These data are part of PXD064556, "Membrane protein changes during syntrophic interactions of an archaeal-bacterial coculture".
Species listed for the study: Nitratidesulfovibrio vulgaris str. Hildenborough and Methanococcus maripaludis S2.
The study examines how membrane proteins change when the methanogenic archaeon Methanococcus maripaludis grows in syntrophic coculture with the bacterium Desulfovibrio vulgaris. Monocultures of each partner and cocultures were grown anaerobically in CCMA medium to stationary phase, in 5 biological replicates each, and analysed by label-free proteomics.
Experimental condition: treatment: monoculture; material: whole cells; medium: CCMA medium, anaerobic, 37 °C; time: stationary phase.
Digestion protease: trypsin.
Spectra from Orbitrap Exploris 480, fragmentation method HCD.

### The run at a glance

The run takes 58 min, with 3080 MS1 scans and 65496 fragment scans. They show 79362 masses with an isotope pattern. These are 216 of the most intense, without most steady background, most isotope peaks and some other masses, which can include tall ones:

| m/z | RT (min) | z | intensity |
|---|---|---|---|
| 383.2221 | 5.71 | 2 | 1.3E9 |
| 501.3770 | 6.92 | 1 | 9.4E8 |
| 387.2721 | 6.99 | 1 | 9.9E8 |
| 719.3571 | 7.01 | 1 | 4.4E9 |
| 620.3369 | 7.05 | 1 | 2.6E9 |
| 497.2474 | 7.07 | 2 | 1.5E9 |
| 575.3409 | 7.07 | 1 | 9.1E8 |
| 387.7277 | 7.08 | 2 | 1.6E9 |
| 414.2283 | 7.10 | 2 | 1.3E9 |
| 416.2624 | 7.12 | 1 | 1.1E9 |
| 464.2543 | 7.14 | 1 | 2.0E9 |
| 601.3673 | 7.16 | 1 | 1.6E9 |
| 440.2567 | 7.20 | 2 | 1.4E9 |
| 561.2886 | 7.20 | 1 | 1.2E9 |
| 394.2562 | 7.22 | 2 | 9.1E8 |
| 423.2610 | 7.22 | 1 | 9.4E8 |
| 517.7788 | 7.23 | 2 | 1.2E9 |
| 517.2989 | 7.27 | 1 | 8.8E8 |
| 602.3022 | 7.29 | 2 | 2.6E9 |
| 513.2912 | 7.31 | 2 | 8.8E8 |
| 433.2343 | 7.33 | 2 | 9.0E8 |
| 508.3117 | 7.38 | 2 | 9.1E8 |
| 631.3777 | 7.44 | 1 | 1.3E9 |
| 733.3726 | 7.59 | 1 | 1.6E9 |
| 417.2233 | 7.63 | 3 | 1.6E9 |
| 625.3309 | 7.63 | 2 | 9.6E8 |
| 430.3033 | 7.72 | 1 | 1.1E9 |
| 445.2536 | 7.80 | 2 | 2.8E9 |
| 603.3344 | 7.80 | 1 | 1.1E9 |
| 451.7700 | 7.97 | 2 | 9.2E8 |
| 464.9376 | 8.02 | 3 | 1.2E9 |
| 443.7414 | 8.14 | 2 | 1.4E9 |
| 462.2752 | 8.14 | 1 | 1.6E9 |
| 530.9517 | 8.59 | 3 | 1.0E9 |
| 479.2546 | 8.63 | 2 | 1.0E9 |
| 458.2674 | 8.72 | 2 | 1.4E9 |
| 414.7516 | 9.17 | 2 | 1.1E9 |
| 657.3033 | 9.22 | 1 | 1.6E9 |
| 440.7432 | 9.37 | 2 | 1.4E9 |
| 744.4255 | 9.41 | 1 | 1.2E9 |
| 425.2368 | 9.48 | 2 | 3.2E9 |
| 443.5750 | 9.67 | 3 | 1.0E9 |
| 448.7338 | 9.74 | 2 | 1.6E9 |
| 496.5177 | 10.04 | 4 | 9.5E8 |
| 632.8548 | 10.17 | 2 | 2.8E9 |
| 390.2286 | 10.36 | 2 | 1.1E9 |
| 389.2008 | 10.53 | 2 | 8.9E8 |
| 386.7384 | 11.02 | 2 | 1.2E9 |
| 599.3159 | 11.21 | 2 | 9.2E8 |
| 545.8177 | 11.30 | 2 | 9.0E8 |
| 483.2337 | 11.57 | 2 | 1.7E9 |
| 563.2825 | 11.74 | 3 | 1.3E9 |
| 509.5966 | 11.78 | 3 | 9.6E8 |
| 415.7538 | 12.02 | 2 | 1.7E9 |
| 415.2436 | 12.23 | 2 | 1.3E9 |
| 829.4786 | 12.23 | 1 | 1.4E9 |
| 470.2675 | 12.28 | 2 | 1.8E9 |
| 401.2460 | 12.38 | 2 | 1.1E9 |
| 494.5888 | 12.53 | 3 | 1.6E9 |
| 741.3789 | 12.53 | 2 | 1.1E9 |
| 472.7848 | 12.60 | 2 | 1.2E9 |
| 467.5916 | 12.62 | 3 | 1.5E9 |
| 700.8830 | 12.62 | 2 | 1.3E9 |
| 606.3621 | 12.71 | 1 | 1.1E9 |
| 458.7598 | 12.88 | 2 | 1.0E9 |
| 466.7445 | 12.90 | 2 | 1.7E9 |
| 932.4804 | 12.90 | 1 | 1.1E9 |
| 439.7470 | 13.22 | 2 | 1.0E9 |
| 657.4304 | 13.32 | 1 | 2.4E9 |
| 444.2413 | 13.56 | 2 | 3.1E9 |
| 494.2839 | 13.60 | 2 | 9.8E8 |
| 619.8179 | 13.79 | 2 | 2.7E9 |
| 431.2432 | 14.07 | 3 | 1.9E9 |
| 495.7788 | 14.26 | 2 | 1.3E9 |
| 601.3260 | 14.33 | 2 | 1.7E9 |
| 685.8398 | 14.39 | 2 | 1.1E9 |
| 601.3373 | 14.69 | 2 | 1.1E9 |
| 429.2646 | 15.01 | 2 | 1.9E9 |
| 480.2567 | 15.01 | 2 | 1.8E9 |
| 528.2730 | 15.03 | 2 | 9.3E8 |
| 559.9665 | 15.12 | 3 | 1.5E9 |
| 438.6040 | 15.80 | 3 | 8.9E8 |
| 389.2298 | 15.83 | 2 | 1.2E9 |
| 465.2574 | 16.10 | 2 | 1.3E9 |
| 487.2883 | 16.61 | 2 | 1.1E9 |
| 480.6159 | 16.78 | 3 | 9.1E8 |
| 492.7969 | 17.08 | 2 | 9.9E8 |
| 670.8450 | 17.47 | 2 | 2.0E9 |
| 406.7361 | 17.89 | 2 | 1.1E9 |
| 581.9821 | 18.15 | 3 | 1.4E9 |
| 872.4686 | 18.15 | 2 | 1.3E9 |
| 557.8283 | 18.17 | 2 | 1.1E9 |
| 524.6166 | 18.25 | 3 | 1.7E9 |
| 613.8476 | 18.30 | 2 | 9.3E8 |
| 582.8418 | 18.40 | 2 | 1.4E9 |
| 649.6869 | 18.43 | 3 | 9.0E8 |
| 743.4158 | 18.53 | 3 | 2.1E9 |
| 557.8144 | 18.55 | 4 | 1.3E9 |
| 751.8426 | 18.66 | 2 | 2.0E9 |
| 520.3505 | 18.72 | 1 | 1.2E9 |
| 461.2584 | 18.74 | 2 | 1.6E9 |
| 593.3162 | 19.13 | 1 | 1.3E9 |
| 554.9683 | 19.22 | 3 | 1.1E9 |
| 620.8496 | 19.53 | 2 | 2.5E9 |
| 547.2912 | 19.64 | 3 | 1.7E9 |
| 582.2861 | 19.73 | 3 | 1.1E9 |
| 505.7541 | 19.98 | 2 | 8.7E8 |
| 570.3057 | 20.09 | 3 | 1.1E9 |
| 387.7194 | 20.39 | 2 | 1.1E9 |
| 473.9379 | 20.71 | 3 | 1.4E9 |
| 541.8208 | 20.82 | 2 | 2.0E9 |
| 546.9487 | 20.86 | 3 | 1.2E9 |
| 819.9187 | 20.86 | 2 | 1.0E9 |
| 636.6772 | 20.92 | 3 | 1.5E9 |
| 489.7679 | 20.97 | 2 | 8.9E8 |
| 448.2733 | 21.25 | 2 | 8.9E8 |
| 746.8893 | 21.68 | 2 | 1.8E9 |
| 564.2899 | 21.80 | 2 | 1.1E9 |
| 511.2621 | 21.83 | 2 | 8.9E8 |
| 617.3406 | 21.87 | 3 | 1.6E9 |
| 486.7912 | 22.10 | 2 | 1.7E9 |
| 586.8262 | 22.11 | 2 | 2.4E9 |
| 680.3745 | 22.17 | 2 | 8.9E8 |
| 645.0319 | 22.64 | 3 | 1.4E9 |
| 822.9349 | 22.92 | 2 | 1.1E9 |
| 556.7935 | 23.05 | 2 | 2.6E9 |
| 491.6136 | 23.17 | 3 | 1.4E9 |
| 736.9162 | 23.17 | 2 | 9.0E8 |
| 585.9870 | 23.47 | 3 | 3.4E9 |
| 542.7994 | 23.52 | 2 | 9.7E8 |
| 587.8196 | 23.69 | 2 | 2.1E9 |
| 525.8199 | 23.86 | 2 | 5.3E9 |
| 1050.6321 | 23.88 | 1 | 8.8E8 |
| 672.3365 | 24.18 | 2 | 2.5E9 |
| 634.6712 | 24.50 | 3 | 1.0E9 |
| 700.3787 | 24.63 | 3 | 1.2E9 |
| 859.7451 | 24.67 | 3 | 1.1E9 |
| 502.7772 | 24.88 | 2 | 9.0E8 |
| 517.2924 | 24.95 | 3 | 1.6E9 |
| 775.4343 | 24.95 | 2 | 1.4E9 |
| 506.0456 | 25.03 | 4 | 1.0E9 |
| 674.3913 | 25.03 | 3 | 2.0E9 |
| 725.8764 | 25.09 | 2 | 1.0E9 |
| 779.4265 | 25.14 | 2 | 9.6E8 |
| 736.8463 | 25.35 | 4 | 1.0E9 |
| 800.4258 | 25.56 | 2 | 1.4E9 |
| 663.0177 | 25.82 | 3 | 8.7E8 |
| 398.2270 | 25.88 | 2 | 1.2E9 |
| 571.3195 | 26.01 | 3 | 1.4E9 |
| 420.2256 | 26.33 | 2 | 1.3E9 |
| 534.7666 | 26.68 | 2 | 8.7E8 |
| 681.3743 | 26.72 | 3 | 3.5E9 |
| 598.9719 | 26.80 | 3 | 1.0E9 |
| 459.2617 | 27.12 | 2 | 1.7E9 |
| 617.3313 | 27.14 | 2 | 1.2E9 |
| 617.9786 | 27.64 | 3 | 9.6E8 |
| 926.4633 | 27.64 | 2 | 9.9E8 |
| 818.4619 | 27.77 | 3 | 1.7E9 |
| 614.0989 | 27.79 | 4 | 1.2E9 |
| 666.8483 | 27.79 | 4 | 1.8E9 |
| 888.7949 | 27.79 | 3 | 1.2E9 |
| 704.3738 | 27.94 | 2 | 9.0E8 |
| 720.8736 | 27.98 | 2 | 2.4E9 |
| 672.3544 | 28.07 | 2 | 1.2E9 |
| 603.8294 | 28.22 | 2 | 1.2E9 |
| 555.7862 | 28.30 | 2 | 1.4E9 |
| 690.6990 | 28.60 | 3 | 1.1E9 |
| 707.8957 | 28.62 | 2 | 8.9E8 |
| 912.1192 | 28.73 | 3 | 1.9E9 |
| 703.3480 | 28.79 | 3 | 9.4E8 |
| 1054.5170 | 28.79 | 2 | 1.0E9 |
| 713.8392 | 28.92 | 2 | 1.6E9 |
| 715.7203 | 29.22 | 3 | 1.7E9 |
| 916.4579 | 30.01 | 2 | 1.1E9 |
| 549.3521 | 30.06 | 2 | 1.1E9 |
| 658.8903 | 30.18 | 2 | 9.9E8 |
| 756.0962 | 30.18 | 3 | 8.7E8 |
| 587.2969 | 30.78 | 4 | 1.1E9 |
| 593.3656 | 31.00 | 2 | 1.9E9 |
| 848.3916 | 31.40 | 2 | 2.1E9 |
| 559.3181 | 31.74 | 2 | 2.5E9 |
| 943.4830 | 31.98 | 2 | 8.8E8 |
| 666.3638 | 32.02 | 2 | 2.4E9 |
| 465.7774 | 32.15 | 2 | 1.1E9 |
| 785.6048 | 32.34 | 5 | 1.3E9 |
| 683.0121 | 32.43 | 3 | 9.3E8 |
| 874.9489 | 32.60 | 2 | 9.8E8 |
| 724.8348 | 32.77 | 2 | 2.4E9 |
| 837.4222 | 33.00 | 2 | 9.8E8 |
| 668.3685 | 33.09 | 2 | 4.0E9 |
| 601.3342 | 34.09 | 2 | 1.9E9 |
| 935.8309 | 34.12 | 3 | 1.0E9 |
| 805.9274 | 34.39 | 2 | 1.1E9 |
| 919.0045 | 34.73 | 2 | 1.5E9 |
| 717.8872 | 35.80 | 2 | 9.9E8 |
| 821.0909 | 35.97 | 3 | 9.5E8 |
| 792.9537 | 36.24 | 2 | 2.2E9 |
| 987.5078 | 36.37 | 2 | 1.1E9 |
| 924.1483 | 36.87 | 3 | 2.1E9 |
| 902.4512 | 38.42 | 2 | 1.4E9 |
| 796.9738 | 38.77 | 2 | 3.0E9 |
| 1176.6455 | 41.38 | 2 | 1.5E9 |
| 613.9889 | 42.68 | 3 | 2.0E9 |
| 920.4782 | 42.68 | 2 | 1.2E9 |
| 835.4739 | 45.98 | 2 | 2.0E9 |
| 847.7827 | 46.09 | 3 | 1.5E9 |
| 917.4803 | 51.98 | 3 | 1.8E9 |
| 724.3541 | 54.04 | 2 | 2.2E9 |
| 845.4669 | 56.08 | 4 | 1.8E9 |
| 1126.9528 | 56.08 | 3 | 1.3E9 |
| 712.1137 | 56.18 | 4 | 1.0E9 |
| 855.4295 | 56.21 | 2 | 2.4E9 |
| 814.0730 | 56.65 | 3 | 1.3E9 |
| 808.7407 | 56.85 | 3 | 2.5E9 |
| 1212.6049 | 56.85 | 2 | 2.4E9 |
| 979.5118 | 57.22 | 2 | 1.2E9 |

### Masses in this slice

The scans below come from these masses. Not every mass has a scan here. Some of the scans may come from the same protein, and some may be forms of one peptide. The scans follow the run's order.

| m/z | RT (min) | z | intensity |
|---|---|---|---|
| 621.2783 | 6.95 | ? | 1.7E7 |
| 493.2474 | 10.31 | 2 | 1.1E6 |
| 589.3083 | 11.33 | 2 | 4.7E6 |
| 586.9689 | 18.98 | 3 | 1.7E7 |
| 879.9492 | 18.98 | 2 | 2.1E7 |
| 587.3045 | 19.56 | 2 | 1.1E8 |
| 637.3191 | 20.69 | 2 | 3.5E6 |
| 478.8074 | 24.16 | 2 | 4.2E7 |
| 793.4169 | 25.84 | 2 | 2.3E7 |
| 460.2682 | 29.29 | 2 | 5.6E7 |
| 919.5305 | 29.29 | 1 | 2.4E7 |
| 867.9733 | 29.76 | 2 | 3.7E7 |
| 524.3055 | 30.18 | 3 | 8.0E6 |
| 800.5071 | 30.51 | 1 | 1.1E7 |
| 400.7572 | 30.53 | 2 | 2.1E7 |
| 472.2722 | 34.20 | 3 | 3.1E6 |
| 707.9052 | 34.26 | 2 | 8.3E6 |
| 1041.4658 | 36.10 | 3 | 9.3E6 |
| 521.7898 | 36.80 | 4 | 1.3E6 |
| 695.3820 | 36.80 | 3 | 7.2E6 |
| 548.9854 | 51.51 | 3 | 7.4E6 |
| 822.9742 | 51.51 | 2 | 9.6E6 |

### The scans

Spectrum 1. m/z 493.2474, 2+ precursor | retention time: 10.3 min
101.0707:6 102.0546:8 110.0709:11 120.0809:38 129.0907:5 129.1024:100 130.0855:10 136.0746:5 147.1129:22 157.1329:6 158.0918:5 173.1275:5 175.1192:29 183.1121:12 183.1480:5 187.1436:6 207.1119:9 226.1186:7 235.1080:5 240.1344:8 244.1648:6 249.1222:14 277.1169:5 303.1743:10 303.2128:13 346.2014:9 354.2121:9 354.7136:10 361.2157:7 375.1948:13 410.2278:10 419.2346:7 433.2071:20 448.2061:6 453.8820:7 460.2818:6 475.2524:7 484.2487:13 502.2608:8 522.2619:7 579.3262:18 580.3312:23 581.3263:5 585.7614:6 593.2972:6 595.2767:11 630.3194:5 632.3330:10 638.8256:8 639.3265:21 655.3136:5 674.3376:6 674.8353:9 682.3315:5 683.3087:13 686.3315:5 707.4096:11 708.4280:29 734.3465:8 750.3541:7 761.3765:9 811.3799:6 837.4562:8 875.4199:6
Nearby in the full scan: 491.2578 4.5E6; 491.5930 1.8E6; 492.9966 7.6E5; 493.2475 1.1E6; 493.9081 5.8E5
Potential peptides: none found

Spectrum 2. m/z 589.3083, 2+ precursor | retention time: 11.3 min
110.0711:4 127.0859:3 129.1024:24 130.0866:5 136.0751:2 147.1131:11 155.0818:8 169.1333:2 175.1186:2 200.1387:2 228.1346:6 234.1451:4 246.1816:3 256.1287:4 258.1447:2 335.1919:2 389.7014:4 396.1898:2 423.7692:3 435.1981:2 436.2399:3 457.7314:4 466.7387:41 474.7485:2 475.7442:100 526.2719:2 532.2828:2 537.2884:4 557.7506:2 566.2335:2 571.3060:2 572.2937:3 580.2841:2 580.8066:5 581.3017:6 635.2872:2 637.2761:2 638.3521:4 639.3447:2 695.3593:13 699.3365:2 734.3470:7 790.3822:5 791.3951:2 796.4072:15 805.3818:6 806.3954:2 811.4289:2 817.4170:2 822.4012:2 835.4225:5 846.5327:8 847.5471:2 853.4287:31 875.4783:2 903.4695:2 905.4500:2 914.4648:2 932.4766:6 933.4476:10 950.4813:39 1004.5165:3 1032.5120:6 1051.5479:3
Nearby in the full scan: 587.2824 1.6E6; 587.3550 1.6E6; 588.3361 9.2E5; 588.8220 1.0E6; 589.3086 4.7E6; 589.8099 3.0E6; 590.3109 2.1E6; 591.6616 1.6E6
Potential peptides: {"GGLPGTGTTTTSK": "99%"}
From: Cytidylate kinase (cmk, Q6LZK1)
Fragment matches:
- 127.0859: internal PG-CO
- 129.1024: y1-H2O
- 130.0866: y1-NH3
- 147.1131: y1
- 155.0818: internal PG
- 200.1387: a3
- 228.1346: b3
- 234.1451: y2
- 256.1287: internal PGT
- 335.1919: y3
- 389.7014: y8-H2O++
- 436.2399: y4
- 466.7387: y10-H2O++
- 475.7442: y10++
- 532.2828: y11++
- 537.2884: y5
- 695.3593: y7
- 796.4072: y8
- 835.4225: y9-H2O
- 853.4287: y9
- 932.4766: y10-H2O
- 933.4476: y10-NH3
- 950.4813: y10

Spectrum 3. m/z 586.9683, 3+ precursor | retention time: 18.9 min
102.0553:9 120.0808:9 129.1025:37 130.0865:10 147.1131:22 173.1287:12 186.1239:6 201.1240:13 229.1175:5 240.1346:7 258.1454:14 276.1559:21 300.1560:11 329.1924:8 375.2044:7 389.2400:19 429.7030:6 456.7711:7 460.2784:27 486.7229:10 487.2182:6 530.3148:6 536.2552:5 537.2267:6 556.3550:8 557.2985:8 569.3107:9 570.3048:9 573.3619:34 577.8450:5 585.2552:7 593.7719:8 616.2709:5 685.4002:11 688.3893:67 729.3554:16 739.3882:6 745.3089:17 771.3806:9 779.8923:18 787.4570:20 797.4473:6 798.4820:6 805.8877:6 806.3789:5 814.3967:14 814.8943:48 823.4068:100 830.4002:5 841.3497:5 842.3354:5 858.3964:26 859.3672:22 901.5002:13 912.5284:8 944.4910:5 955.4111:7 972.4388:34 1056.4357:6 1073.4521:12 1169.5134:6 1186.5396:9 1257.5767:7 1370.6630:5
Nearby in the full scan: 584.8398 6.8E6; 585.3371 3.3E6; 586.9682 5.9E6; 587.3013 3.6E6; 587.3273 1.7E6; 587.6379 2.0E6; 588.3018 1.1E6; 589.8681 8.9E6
Potential peptides: {"ISERENENVDLALEK": "99%"}
From: Cytidylate kinase (cmk, Q6LZK1)
Fragment matches:
- 102.0553: immonium E
- 129.1025: y1-H2O
- 130.0865: y1-NH3
- 147.1131: y1
- 173.1287: a2
- 201.1240: b2
- 229.1175: internal DL
- 258.1454: y2-H2O
- 276.1559: y2
- 300.1560: internal DLA
- 389.2400: y3
- 429.7030: b7++
- 460.2784: y4
- 486.7229: b8++
- 536.2552: b9++
- 573.3619: y5
- 585.2552: b10-NH3++
- 593.7719: b10++
- 688.3893: y6
- 729.3554: b6
- 771.3806: y13-NH3++
- 779.8923: y13++
- 787.4570: y7
- 814.3967: y14-H2O++
- 814.8943: y14-NH3++
- 823.4068: y14++
- 830.4002: a7
- 858.3964: b7
- 901.5002: y8
- 955.4111: b8-NH3
- 972.4388: b8
- 1169.5134: b10-NH3
- 1186.5396: b10
- 1370.6630: b12

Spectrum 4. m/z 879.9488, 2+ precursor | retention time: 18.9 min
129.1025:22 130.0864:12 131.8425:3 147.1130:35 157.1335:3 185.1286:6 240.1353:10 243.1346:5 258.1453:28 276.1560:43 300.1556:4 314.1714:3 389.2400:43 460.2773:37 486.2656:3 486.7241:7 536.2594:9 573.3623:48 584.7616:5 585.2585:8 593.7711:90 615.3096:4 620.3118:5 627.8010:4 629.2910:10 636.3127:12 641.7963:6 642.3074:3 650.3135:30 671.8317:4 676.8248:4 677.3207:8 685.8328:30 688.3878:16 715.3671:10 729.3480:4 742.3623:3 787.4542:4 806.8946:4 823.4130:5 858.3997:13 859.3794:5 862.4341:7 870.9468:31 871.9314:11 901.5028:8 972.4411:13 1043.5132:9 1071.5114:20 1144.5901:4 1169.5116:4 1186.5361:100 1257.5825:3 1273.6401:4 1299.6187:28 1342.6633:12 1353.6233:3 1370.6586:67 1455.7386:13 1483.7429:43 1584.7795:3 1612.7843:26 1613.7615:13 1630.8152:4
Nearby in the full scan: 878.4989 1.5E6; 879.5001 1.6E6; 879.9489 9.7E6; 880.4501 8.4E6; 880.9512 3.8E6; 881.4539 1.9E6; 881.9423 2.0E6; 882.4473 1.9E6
Same neutral mass as scan 3, in a different charge state and at about the same time. The peaks in common include scan 3's y2, y3, y4, y5, y6, y7, y8 and y14++.
Potential peptides: {"ISERENENVDLALEK": "99%"}
From: Cytidylate kinase (cmk, Q6LZK1)
Fragment matches:
- 129.1025: y1-H2O
- 130.0864: y1-NH3
- 147.1130: y1
- 157.1335: internal LA-CO
- 185.1286: internal LA
- 243.1346: internal LE
- 258.1453: y2-H2O
- 276.1560: y2
- 300.1556: internal DLA
- 314.1714: internal ALE
- 389.2400: y3
- 460.2773: y4
- 486.2656: b4
- 486.7241: b8++
- 536.2594: b9++
- 573.3623: y5
- 584.7616: b10-H2O++
- 585.2585: b10-NH3++
- 593.7711: b10++
- 615.3096: b5
- 641.7963: b11-NH3++
- 650.3135: b11++
- 676.8248: b12-H2O++
- 677.3207: b12-NH3++
- 685.8328: b12++
- 688.3878: y6
- 715.3671: y12++
- 729.3480: b6
- 787.4542: y7
- 806.8946: b14++
- 823.4130: y14++
- 858.3997: b7
- 870.9468: prec-H2O++
- 901.5028: y8
- 972.4411: b8
- 1043.5132: a9
- 1071.5114: b9
- 1144.5901: y10
- 1169.5116: b10-NH3
- 1186.5361: b10
- 1273.6401: y11
- 1299.6187: b11
- 1342.6633: a12
- 1353.6233: b12-NH3
- 1370.6586: b12
- 1455.7386: a13
- 1483.7429: b13
- 1584.7795: a14
- 1612.7843: b14

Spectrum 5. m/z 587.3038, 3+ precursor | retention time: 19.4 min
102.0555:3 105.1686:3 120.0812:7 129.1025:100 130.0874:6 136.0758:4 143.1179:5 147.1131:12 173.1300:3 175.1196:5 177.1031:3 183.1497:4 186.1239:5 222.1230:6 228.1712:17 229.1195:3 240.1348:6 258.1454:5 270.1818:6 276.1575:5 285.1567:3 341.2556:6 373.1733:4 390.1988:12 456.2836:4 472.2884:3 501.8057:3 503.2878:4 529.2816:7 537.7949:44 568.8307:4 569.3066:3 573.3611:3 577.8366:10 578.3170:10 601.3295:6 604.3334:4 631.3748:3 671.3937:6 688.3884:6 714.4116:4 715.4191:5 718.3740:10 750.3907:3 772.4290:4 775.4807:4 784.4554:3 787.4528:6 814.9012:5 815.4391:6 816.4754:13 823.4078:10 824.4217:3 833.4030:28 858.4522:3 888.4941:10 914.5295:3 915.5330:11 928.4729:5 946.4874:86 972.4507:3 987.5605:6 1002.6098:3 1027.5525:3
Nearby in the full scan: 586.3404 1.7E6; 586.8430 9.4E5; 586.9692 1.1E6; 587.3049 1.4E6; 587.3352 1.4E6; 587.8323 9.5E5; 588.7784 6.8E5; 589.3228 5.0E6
Potential peptides: {"ISERENENVDLALEK picked at isotope +1": "90%"}
From: Cytidylate kinase (cmk, Q6LZK1)
Fragment matches:
- 102.0555: immonium E
- 129.1025: y1-H2O
- 130.0874: y1-NH3
- 147.1131: y1
- 173.1300: a2
- 258.1454: y2-H2O
- 276.1575: y2
- 573.3611: y5
- 688.3884: y6
- 787.4528: y7
- 814.9012: y14-NH3++
- 823.4078: y14++

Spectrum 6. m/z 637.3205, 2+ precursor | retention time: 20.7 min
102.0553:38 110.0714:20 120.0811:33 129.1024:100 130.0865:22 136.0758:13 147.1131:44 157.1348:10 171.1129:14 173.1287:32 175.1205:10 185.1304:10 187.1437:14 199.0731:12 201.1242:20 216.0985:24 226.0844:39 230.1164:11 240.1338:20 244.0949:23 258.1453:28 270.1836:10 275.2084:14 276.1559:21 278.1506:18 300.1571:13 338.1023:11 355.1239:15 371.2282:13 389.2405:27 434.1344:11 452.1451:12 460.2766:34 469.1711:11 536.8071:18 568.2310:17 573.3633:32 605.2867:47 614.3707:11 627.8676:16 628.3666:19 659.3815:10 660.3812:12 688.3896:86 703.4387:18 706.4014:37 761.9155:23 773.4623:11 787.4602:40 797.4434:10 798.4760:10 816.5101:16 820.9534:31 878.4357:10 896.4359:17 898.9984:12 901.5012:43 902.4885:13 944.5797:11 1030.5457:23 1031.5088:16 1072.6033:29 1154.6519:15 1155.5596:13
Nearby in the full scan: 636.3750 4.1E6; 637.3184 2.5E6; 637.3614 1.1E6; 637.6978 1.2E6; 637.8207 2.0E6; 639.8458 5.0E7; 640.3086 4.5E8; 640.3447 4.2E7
Against scan 4, this peptide measures about 485.26 Da lighter. The peaks in common include scan 4's y1, y2, y3, y4, y5, y6, y7 and y8. Shifted by that mass: that scan's b6 to 244.0949 (b2 here).
Potential peptides: {"ENENVDLALEK": "99%"}
From: Cytidylate kinase (cmk, Q6LZK1)
Fragment matches:
- 102.0553: a1
- 129.1024: y1-H2O
- 130.0865: y1-NH3
- 147.1131: y1
- 157.1348: internal LA-CO
- 185.1304: internal LA
- 216.0985: a2
- 226.0844: b2-H2O
- 244.0949: b2
- 258.1453: y2-H2O
- 276.1559: y2
- 300.1571: internal DLA
- 355.1239: b3-H2O
- 371.2282: y3-H2O
- 389.2405: y3
- 460.2766: y4
- 469.1711: b4-H2O
- 573.3633: y5
- 688.3896: y6
- 787.4602: y7
- 901.5012: y8
- 1030.5457: y9

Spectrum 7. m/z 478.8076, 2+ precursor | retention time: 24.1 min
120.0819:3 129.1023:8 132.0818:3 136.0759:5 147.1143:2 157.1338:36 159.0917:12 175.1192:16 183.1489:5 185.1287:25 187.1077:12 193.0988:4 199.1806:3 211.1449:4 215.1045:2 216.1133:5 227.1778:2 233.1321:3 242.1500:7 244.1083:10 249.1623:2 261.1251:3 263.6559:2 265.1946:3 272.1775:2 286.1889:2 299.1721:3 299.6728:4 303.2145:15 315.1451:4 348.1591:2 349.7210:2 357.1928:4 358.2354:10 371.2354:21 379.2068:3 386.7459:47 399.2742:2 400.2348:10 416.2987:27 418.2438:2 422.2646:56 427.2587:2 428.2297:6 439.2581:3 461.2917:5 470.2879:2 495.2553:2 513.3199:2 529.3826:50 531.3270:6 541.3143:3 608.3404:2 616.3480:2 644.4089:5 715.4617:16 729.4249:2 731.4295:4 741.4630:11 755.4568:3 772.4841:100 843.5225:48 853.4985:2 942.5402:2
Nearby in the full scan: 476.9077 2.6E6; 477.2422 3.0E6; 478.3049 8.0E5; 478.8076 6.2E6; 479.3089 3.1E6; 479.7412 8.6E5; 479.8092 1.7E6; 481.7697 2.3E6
Potential peptides: {"LAGWILKR": "99%"}
From: Cytidylate kinase (cmk, Q6LZK1)
Fragment matches:
- 157.1338: a2
- 159.0917: immonium W
- 175.1192: y1
- 185.1287: b2
- 199.1806: internal IL-CO
- 216.1133: internal GW-CO
- 227.1778: internal IL
- 242.1500: b3
- 244.1083: internal GW
- 265.1946: y4++
- 286.1889: y2-NH3
- 303.2145: y2
- 315.1451: internal AGW
- 349.7210: y5-NH3++
- 357.1928: internal GWI
- 358.2354: y5++
- 386.7459: y6++
- 399.2742: y3-NH3
- 400.2348: a4
- 416.2987: y3
- 422.2646: y7++
- 428.2297: b4
- 470.2879: prec-NH3++
- 513.3199: a5
- 529.3826: y4
- 541.3143: b5
- 715.4617: y5
- 755.4568: y6-NH3
- 772.4841: y6
- 843.5225: y7

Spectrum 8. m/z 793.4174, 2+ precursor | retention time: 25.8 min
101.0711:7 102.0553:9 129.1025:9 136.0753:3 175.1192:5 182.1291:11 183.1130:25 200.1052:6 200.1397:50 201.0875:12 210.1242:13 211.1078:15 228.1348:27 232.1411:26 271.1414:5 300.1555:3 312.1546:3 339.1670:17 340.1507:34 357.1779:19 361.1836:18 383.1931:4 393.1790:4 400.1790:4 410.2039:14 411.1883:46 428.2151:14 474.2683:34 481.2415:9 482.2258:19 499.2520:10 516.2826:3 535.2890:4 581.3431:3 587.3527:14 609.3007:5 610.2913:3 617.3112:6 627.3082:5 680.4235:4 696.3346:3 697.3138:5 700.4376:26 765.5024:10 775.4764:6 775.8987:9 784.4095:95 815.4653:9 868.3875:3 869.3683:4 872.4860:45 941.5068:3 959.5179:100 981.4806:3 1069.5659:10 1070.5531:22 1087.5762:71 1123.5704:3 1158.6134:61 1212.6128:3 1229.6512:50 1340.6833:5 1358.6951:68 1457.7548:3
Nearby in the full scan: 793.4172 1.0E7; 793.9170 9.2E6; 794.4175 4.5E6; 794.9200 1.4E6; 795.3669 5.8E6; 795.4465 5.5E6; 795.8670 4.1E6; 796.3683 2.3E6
Potential peptides: {"QVEAAQSGDLILEGR": "99%"}
From: Cytidylate kinase (cmk, Q6LZK1)
Fragment matches:
- 101.0711: a1
- 102.0553: immonium E
- 175.1192: y1
- 200.1052: internal AQ
- 200.1397: a2
- 201.0875: internal EA
- 210.1242: b2-H2O
- 211.1078: b2-NH3
- 228.1348: b2
- 232.1411: y2
- 271.1414: internal AAQ
- 300.1555: internal VEA
- 339.1670: b3-H2O
- 340.1507: b3-NH3
- 357.1779: b3
- 361.1836: y3
- 410.2039: b4-H2O
- 411.1883: b4-NH3
- 428.2151: b4
- 474.2683: y4
- 481.2415: b5-H2O
- 482.2258: b5-NH3
- 499.2520: b5
- 535.2890: y10-H2O++
- 587.3527: y5
- 609.3007: b6-H2O
- 627.3082: b6
- 696.3346: b7-H2O
- 697.3138: b7-NH3
- 700.4376: y6
- 784.4095: prec-H2O++
- 815.4653: y7
- 868.3875: b9-H2O
- 869.3683: b9-NH3
- 872.4860: y8
- 941.5068: y9-H2O
- 959.5179: y9
- 1069.5659: y10-H2O
- 1070.5531: y10-NH3
- 1087.5762: y10
- 1158.6134: y11
- 1229.6512: y12
- 1340.6833: y13-H2O
- 1358.6951: y13
- 1457.7548: y14

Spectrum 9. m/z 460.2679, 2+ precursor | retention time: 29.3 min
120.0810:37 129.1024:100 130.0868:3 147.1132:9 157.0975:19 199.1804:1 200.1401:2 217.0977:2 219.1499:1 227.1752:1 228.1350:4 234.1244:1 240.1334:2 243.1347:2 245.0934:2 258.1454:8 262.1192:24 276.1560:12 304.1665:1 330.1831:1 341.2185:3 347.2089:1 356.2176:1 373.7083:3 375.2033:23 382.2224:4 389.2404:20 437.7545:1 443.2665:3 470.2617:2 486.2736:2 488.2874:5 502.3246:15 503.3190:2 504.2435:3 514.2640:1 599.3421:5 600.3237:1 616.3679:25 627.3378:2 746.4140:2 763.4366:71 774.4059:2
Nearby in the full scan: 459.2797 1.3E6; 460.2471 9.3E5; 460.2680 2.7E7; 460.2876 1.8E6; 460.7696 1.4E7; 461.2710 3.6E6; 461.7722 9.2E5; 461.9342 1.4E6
Potential peptides: {"GVFNIIEK": "99%"}
From: Cytidylate kinase (cmk, Q6LZK1)
Fragment matches:
- 120.0810: immonium F
- 129.1024: a2
- 130.0868: y1-NH3
- 147.1132: y1
- 157.0975: b2
- 199.1804: internal II-CO
- 200.1401: internal NI-CO
- 227.1752: internal II
- 228.1350: internal NI
- 234.1244: internal FN-CO
- 243.1347: internal IE
- 258.1454: y2-H2O
- 262.1192: internal FN
- 276.1560: y2
- 304.1665: b3
- 341.2185: internal NII
- 356.2176: internal IIE
- 373.7083: y6-NH3++
- 375.2033: internal FNI
- 382.2224: y6++
- 389.2404: y3
- 470.2617: internal NIIE
- 488.2874: internal FNII
- 502.3246: y4
- 514.2640: b5-NH3
- 599.3421: y5-NH3
- 616.3679: y5
- 746.4140: y6-NH3
- 763.4366: y6

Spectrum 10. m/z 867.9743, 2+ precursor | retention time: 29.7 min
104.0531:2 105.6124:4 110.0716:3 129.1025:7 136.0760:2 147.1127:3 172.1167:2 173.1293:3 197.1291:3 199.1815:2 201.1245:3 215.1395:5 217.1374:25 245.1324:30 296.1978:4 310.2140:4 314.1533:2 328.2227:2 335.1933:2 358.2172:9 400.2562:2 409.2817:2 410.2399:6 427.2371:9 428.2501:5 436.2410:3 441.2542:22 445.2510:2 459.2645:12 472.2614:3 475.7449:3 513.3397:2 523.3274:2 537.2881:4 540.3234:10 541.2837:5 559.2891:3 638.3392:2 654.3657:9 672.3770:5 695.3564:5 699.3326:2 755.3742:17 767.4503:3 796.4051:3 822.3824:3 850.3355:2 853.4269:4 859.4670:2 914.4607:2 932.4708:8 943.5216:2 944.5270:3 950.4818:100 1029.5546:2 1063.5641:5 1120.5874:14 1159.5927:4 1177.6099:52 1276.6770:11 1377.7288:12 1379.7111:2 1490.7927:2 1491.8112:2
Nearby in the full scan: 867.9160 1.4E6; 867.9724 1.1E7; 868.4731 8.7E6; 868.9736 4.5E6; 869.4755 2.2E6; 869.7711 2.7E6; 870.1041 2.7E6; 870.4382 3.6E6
Compared with scan 2, this peptide measures about 557.33 Da heavier. Shared peaks include that scan's y3, y4, y5, y7, y8, y9, y10 and y10++.
Potential peptides: {"MIITVGGLPGTGTTTTSK": "99%"}
From: Cytidylate kinase (cmk, Q6LZK1)
Fragment matches:
- 104.0531: immonium M
- 129.1025: y1-H2O
- 147.1127: y1
- 173.1293: internal TV-CO
- 197.1291: internal IT-H2O
- 201.1245: internal TV
- 215.1395: internal IT
- 217.1374: a2
- 245.1324: b2
- 310.2140: internal IIT-H2O
- 328.2227: internal IIT
- 335.1933: y3
- 358.2172: b3
- 436.2410: y4
- 441.2542: b4-H2O
- 459.2645: b4
- 475.7449: y10++
- 537.2881: y5
- 540.3234: b5-H2O
- 638.3392: y6
- 654.3657: b7-H2O
- 672.3770: b7
- 695.3564: y7
- 767.4503: b8-H2O
- 796.4051: y8
- 853.4269: y9
- 932.4708: y10-H2O
- 950.4818: y10
- 1063.5641: y11
- 1120.5874: y12
- 1159.5927: y13-H2O
- 1177.6099: y13
- 1276.6770: y14
- 1377.7288: y15

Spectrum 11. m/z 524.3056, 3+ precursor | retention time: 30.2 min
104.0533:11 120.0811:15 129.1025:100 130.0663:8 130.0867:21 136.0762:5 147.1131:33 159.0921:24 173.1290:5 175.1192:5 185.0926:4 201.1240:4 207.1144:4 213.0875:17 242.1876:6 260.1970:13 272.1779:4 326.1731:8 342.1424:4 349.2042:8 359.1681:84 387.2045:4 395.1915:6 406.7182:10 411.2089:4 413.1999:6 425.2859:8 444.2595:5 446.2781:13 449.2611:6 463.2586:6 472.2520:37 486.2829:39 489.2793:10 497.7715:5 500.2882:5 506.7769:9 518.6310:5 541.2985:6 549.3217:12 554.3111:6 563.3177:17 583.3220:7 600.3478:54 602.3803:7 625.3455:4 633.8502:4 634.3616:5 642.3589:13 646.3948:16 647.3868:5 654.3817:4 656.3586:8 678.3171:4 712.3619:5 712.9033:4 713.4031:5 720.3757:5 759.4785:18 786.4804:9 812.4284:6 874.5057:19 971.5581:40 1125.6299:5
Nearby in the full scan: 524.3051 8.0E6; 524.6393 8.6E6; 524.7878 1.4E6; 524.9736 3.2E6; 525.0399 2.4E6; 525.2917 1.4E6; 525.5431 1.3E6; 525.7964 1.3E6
Potential peptides: {"RSDIKPDLSIWLK": "99%"}
From: Cytidylate kinase (cmk, Q6LZK1)
Fragment matches:
- 129.1025: y1-H2O
- 130.0867: y1-NH3
- 147.1131: y1
- 159.0921: immonium W
- 173.1290: internal LS-CO
- 185.0926: internal PD-CO
- 201.1240: internal LS
- 213.0875: internal PD
- 242.1876: y2-H2O
- 260.1970: y2
- 326.1731: internal PDL
- 342.1424: b3-NH3
- 349.2042: b6++
- 359.1681: b3
- 387.2045: internal SIW
- 406.7182: b7++
- 444.2595: a4
- 446.2781: y3
- 463.2586: b8++
- 472.2520: b4
- 486.2829: y8++
- 497.7715: b9-H2O++
- 500.2882: internal LSIW
- 506.7769: b9++
- 518.6310: prec-NH3+++
- 554.3111: b10-H2O++
- 563.3177: b10++
- 583.3220: b5-NH3
- 600.3478: b5
- 646.3948: y5
- 656.3586: b11++
- 712.9033: b12++
- 713.4031: b12++ 13C
- 759.4785: y6
- 812.4284: b7
- 874.5057: y7
- 971.5581: y8
- 1125.6299: b10

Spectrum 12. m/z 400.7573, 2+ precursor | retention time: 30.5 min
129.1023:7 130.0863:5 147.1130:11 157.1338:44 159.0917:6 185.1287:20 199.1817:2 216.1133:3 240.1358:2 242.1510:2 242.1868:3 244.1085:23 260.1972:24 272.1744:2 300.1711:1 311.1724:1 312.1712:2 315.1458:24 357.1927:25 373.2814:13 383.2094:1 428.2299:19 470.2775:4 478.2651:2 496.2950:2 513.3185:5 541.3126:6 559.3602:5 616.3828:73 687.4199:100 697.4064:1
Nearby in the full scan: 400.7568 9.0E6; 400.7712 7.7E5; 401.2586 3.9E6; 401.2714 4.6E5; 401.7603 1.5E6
Against scan 7, the neutral mass is about 156.10 Da lighter. Shared peaks include that scan's b2, b3, b4 and b5. Moved by the same mass: that scan's y2 to 147.1130 (y1 here), y3 to 260.1972 (y2 here), y4 to 373.2814 (y3 here), y5 to 559.3602 (y4 here), y6 to 616.3828 (y5 here).
Potential peptides: {"LAGWILK": "99%"}
From: Cytidylate kinase (cmk, Q6LZK1)
Fragment matches:
- 129.1023: y1-H2O
- 130.0863: y1-NH3
- 147.1130: y1
- 157.1338: a2
- 159.0917: immonium W
- 185.1287: b2
- 216.1133: internal GW-CO
- 242.1510: b3
- 242.1868: y2-H2O
- 244.1085: internal GW
- 260.1972: y2
- 272.1744: internal WI-CO
- 300.1711: internal WI
- 315.1458: internal AGW
- 357.1927: internal GWI
- 373.2814: y3
- 428.2299: b4
- 470.2775: internal GWIL
- 513.3185: a5
- 541.3126: b5
- 559.3602: y4
- 616.3828: y5
- 687.4199: y6

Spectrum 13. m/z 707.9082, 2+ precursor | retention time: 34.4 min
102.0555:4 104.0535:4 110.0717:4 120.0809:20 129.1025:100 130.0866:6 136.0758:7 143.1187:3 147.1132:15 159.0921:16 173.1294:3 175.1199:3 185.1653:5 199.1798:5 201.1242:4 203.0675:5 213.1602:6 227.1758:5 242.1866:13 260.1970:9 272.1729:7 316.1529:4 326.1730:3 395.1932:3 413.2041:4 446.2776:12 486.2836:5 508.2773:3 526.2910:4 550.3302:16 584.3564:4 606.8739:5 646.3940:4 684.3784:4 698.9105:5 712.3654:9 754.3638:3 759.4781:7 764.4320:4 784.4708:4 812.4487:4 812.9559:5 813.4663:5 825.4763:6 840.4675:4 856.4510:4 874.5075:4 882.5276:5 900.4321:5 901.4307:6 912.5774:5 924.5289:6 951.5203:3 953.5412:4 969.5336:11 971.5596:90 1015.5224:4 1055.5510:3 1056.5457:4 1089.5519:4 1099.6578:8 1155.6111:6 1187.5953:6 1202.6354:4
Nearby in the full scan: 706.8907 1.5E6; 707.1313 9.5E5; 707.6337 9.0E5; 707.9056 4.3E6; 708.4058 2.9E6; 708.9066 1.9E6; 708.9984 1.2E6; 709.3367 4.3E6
Against scan 11, this peptide measures about 156.09 Da lighter. Recurring here: that scan's y1, y2, y3, y5, y6, y7, y8 and y8++. Moved by the same mass: scan 11's b4 to 316.1529 (b3 here), b10 to 969.5336 (b9 here).
Potential peptides: {"SDIKPDLSIWLK": "90%"}
From: Cytidylate kinase (cmk, Q6LZK1)
Fragment matches:
- 129.1025: y1-H2O
- 130.0866: y1-NH3
- 147.1132: y1
- 159.0921: immonium W
- 173.1294: internal LS-CO
- 201.1242: internal LS
- 203.0675: b2
- 242.1866: y2-H2O
- 260.1970: y2
- 316.1529: b3
- 326.1730: internal PDL
- 413.2041: internal PDLS
- 446.2776: y3
- 486.2836: y8++
- 526.2910: internal PDLSI
- 550.3302: y9++
- 606.8739: y10++
- 646.3940: y5
- 712.3654: internal PDLSIW
- 759.4781: y6
- 856.4510: b8
- 874.5075: y7
- 951.5203: b9-H2O
- 953.5412: y8-H2O
- 969.5336: b9
- 971.5596: y8
- 1099.6578: y9
- 1155.6111: b10

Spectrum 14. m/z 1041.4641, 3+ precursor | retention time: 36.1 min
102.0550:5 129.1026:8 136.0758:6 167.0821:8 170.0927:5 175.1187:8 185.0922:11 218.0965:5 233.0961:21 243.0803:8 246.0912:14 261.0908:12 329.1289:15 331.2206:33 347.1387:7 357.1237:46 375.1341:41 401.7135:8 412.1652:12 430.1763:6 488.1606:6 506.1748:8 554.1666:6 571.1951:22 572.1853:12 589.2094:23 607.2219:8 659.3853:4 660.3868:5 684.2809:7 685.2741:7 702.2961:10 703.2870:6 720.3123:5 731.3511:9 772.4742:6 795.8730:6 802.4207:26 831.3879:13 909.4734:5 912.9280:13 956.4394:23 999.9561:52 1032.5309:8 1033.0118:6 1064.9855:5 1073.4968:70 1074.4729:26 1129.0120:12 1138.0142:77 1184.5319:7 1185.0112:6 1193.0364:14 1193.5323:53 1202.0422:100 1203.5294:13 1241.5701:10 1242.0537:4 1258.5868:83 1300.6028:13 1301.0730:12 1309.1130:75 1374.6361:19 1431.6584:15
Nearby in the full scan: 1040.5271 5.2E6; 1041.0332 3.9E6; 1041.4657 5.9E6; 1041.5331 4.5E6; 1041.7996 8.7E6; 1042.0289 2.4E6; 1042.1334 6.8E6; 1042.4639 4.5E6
Potential peptides: {"EMNMTLQEFSSYAETNTEVDNEIDRR": "99%"}
From: Cytidylate kinase (cmk, Q6LZK1)
Fragment matches:
- 102.0550: a1
- 136.0758: immonium Y
- 175.1187: y1
- 218.0965: internal MN-CO
- 233.0961: a2
- 243.0803: b2-H2O
- 246.0912: internal MN
- 261.0908: b2
- 331.2206: y2
- 347.1387: a3
- 357.1237: b3-H2O
- 375.1341: b3
- 401.7135: y6++
- 488.1606: b4-H2O
- 506.1748: b4
- 589.2094: b5-H2O
- 607.2219: b5
- 702.2961: b6-H2O
- 703.2870: b6-NH3
- 720.3123: b6
- 731.3511: y12++
- 795.8730: y13++
- 802.4207: y6
- 831.3879: y14++
- 912.9280: y15++
- 956.4394: y16++
- 999.9561: y17++
- 1064.9855: y18-NH3++
- 1073.4968: y18++
- 1129.0120: y19-H2O++
- 1138.0142: y19++
- 1193.0364: y20-H2O++
- 1193.5323: y20-NH3++
- 1202.0422: y20++
- 1258.5868: y21++
- 1300.6028: y22-NH3++
- 1309.1130: y22++
- 1374.6361: y23++
- 1431.6584: y24++

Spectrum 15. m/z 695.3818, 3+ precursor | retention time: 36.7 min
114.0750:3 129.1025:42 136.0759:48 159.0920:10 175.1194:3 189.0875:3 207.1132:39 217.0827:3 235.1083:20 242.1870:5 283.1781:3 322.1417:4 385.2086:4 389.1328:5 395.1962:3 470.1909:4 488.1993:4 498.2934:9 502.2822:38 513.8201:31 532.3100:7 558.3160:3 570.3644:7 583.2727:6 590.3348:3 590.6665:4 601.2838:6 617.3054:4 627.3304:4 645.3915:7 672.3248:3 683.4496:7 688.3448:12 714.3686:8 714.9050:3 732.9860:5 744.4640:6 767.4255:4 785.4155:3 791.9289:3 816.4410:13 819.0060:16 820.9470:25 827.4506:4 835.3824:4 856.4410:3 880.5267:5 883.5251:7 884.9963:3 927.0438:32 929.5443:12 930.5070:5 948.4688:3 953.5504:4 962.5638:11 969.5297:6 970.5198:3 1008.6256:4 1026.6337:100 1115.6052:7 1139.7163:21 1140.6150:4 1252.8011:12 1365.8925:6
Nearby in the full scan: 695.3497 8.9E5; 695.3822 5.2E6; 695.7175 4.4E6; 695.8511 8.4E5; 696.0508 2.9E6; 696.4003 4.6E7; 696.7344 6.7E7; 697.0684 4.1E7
Relative to scan 13, this peptide measures about 669.32 Da heavier. Shared peaks include that scan's b8 and b9. Shifted by that mass, divided by the ion's charge: scan 13's y1 to 816.4410 (y7 here), y3 to 1115.6052 (y9 here), y8++ to 820.9470 (y14++ here), y9++ to 884.9963 (y15++ here).
Potential peptides: {"SDIKPDLSIWLKADPMVR": "99%"}
From: Cytidylate kinase (cmk, Q6LZK1)
Fragment matches:
- 159.0920: immonium W
- 175.1194: y1
- 385.2086: b7++
- 502.2822: y4
- 590.3348: y15+++
- 590.6665: y15+++ 13C
- 617.3054: y5
- 688.3448: y6
- 714.9050: y12++
- 791.9289: b14++
- 816.4410: y7
- 820.9470: y14++
- 856.4410: b8
- 884.9963: y15++
- 969.5297: b9
- 1115.6052: y9

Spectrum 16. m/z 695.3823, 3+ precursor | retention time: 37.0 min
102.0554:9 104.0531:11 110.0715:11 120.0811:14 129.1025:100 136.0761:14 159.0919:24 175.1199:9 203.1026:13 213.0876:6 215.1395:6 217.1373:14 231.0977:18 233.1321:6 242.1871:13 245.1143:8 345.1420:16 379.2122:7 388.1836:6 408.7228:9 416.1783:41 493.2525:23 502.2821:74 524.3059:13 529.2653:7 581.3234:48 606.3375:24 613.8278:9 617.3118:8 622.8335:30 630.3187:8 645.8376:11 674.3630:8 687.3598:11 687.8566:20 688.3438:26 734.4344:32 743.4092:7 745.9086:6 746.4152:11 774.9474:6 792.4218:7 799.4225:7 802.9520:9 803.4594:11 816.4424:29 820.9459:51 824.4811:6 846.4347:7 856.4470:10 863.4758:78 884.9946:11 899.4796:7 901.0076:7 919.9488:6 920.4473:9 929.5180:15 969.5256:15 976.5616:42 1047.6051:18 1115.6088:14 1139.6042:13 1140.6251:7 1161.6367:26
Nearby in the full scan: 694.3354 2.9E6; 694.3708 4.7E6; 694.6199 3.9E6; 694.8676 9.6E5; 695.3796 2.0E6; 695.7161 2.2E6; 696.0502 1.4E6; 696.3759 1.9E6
Same precursor as scan 15 and at about the same time. Shared peaks include scan 15's y1, y4, y5, y6, y7, y9, y14++ and y15++.
Potential peptides: {"SDIKPDLSIWLKADPMVR": "99%"}
From: Cytidylate kinase (cmk, Q6LZK1)
Fragment matches:
- 104.0531: immonium M
- 159.0919: immonium W
- 175.1199: y1
- 408.7228: y7++
- 502.2821: y4
- 606.3375: y10-NH3++
- 617.3118: y5
- 688.3438: y6
- 799.4225: y7-NH3
- 816.4424: y7
- 820.9459: y14++
- 856.4470: b8
- 884.9946: y15++
- 929.5180: y8
- 969.5256: b9
- 1115.6088: y9

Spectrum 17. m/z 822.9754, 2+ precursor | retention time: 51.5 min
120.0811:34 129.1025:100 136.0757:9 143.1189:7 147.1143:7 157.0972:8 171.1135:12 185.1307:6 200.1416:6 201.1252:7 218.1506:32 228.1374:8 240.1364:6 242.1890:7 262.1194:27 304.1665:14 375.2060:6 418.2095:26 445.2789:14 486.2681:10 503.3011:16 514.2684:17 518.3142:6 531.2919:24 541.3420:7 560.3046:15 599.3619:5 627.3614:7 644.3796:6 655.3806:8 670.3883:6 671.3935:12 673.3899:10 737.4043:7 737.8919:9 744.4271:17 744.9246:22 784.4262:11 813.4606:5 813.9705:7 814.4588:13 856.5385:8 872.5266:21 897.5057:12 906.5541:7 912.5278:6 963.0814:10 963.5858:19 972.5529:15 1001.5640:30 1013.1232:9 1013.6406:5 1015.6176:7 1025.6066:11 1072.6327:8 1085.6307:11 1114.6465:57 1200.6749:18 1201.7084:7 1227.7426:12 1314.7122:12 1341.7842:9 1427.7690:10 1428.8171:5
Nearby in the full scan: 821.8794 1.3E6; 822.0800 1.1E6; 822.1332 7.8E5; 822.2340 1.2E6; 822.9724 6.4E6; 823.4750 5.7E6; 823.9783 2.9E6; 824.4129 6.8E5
Compared with scan 9, the neutral mass is about 725.42 Da heavier. The peaks in common include that scan's b2 and b3. Moved by the same mass: that scan's y1 to 872.5266 (y8 here), y2 to 1001.5640 (y9 here), y3 to 1114.6465 (y10 here), y4 to 1227.7426 (y11 here), y5 to 1341.7842 (y12 here).
Potential peptides: {"GVFNIIEKAIDNLKA": "99%"}
From: Cytidylate kinase (cmk, Q6LZK1)
Fragment matches:
- 120.0811: immonium F
- 129.1025: a2
- 157.0972: b2
- 185.1307: internal AI
- 200.1416: y2-H2O
- 201.1252: y2-NH3
- 218.1506: y2
- 242.1890: internal LK
- 262.1194: internal FN
- 304.1665: b3
- 375.2060: internal FNI
- 418.2095: b4
- 445.2789: y4
- 503.3011: a5
- 514.2684: b5-NH3
- 531.2919: b5
- 560.3046: y5
- 644.3796: b6
- 655.3806: y6-H2O
- 671.3935: y12++
- 673.3899: y6
- 744.4271: y7
- 744.9246: y13++
- 813.9705: prec-H2O++
- 814.4588: prec-NH3++
- 872.5266: y8
- 972.5529: b9
- 1001.5640: y9
- 1085.6307: b10
- 1114.6465: y10
- 1200.6749: b11
- 1227.7426: y11
- 1314.7122: b12
- 1341.7842: y12

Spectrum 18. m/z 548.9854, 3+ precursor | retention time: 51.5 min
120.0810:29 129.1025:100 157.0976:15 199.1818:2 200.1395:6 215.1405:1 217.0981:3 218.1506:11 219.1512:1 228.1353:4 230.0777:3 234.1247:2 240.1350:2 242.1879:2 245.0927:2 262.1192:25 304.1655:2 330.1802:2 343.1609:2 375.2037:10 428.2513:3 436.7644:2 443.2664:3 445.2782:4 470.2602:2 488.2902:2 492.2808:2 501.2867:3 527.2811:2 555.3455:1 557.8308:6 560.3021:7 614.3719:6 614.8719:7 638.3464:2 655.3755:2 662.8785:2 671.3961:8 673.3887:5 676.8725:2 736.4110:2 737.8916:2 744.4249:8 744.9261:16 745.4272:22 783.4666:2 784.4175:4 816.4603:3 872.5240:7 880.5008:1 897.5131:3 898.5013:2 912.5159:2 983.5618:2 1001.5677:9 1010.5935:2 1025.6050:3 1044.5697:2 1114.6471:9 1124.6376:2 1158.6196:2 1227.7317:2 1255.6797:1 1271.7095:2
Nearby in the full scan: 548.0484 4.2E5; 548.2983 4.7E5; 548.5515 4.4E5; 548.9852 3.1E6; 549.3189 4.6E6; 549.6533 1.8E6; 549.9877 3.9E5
The same neutral mass as scan 17, at another charge and at about the same time. Recurring here: scan 17's y6, y7, y8, y9, y10, y11, y12++ and y13++.
Potential peptides: {"GVFNIIEKAIDNLKA": "99%"}
From: Cytidylate kinase (cmk, Q6LZK1)
Fragment matches:
- 120.0810: immonium F
- 129.1025: a2
- 157.0976: b2
- 200.1395: y2-H2O
- 218.1506: y2
- 228.1353: internal NI
- 230.0777: internal DN
- 234.1247: internal FN-CO
- 242.1879: internal LK
- 262.1192: internal FN
- 304.1655: b3
- 343.1609: internal IDN
- 375.2037: internal FNI
- 428.2513: y4-NH3
- 436.7644: y8++
- 445.2782: y4
- 470.2602: internal NIIE
- 488.2902: internal FNII
- 492.2808: y9-H2O++
- 501.2867: y9++
- 557.8308: y10++
- 560.3021: y5
- 614.3719: y11++
- 614.8719: y11++ 13C
- 655.3755: y6-H2O
- 662.8785: y12-NH3++
- 671.3961: y12++
- 673.3887: y6
- 736.4110: y13-NH3++
- 744.4249: y7
- 744.9261: y13++
- 745.4272: y13++ 13C
- 872.5240: y8
- 983.5618: y9-H2O
- 1001.5677: y9
- 1114.6471: y10
- 1227.7317: y11

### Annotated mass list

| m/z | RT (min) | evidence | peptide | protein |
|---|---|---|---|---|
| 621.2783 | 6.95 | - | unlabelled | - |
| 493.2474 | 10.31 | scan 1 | unlabelled | - |
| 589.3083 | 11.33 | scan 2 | GGLPGTGTTTTSK | cmk |
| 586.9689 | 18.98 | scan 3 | ISERENENVDLALEK | cmk |
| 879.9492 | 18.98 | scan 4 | ISERENENVDLALEK | cmk |
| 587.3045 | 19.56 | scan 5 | ISERENENVDLALEK picked at isotope +1 | cmk |
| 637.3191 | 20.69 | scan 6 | ENENVDLALEK | cmk |
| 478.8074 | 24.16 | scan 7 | LAGWILKR | cmk |
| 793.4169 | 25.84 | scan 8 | QVEAAQSGDLILEGR | cmk |
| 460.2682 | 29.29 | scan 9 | GVFNIIEK | cmk |
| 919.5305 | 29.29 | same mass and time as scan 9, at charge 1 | GVFNIIEK | cmk |
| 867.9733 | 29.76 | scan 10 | MIITVGGLPGTGTTTTSK | cmk |
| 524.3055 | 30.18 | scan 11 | RSDIKPDLSIWLK | cmk |
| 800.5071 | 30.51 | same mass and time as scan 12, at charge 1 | LAGWILK | cmk |
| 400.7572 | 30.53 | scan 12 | LAGWILK | cmk |
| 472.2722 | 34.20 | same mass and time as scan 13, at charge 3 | SDIKPDLSIWLK | cmk |
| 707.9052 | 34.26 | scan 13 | SDIKPDLSIWLK | cmk |
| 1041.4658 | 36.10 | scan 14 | EMNMTLQEFSSYAETNTEVDNEIDRR | cmk |
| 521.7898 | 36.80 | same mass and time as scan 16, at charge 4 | SDIKPDLSIWLKADPMVR | cmk |
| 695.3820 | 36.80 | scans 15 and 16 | SDIKPDLSIWLKADPMVR | cmk |
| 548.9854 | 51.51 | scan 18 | GVFNIIEKAIDNLKA | cmk |
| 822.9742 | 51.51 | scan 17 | GVFNIIEKAIDNLKA | cmk |

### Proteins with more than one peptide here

- Scans 2, 3, 4, 5, 6, 7, 8, 9, 10, 11, 12, 13, 14, 15, 16, 17 and 18: 13 peptides of Cytidylate kinase (cmk, Q6LZK1). These scans cover residues 1-18, 41-107, 111-125 and 164-178 of its 178 residues.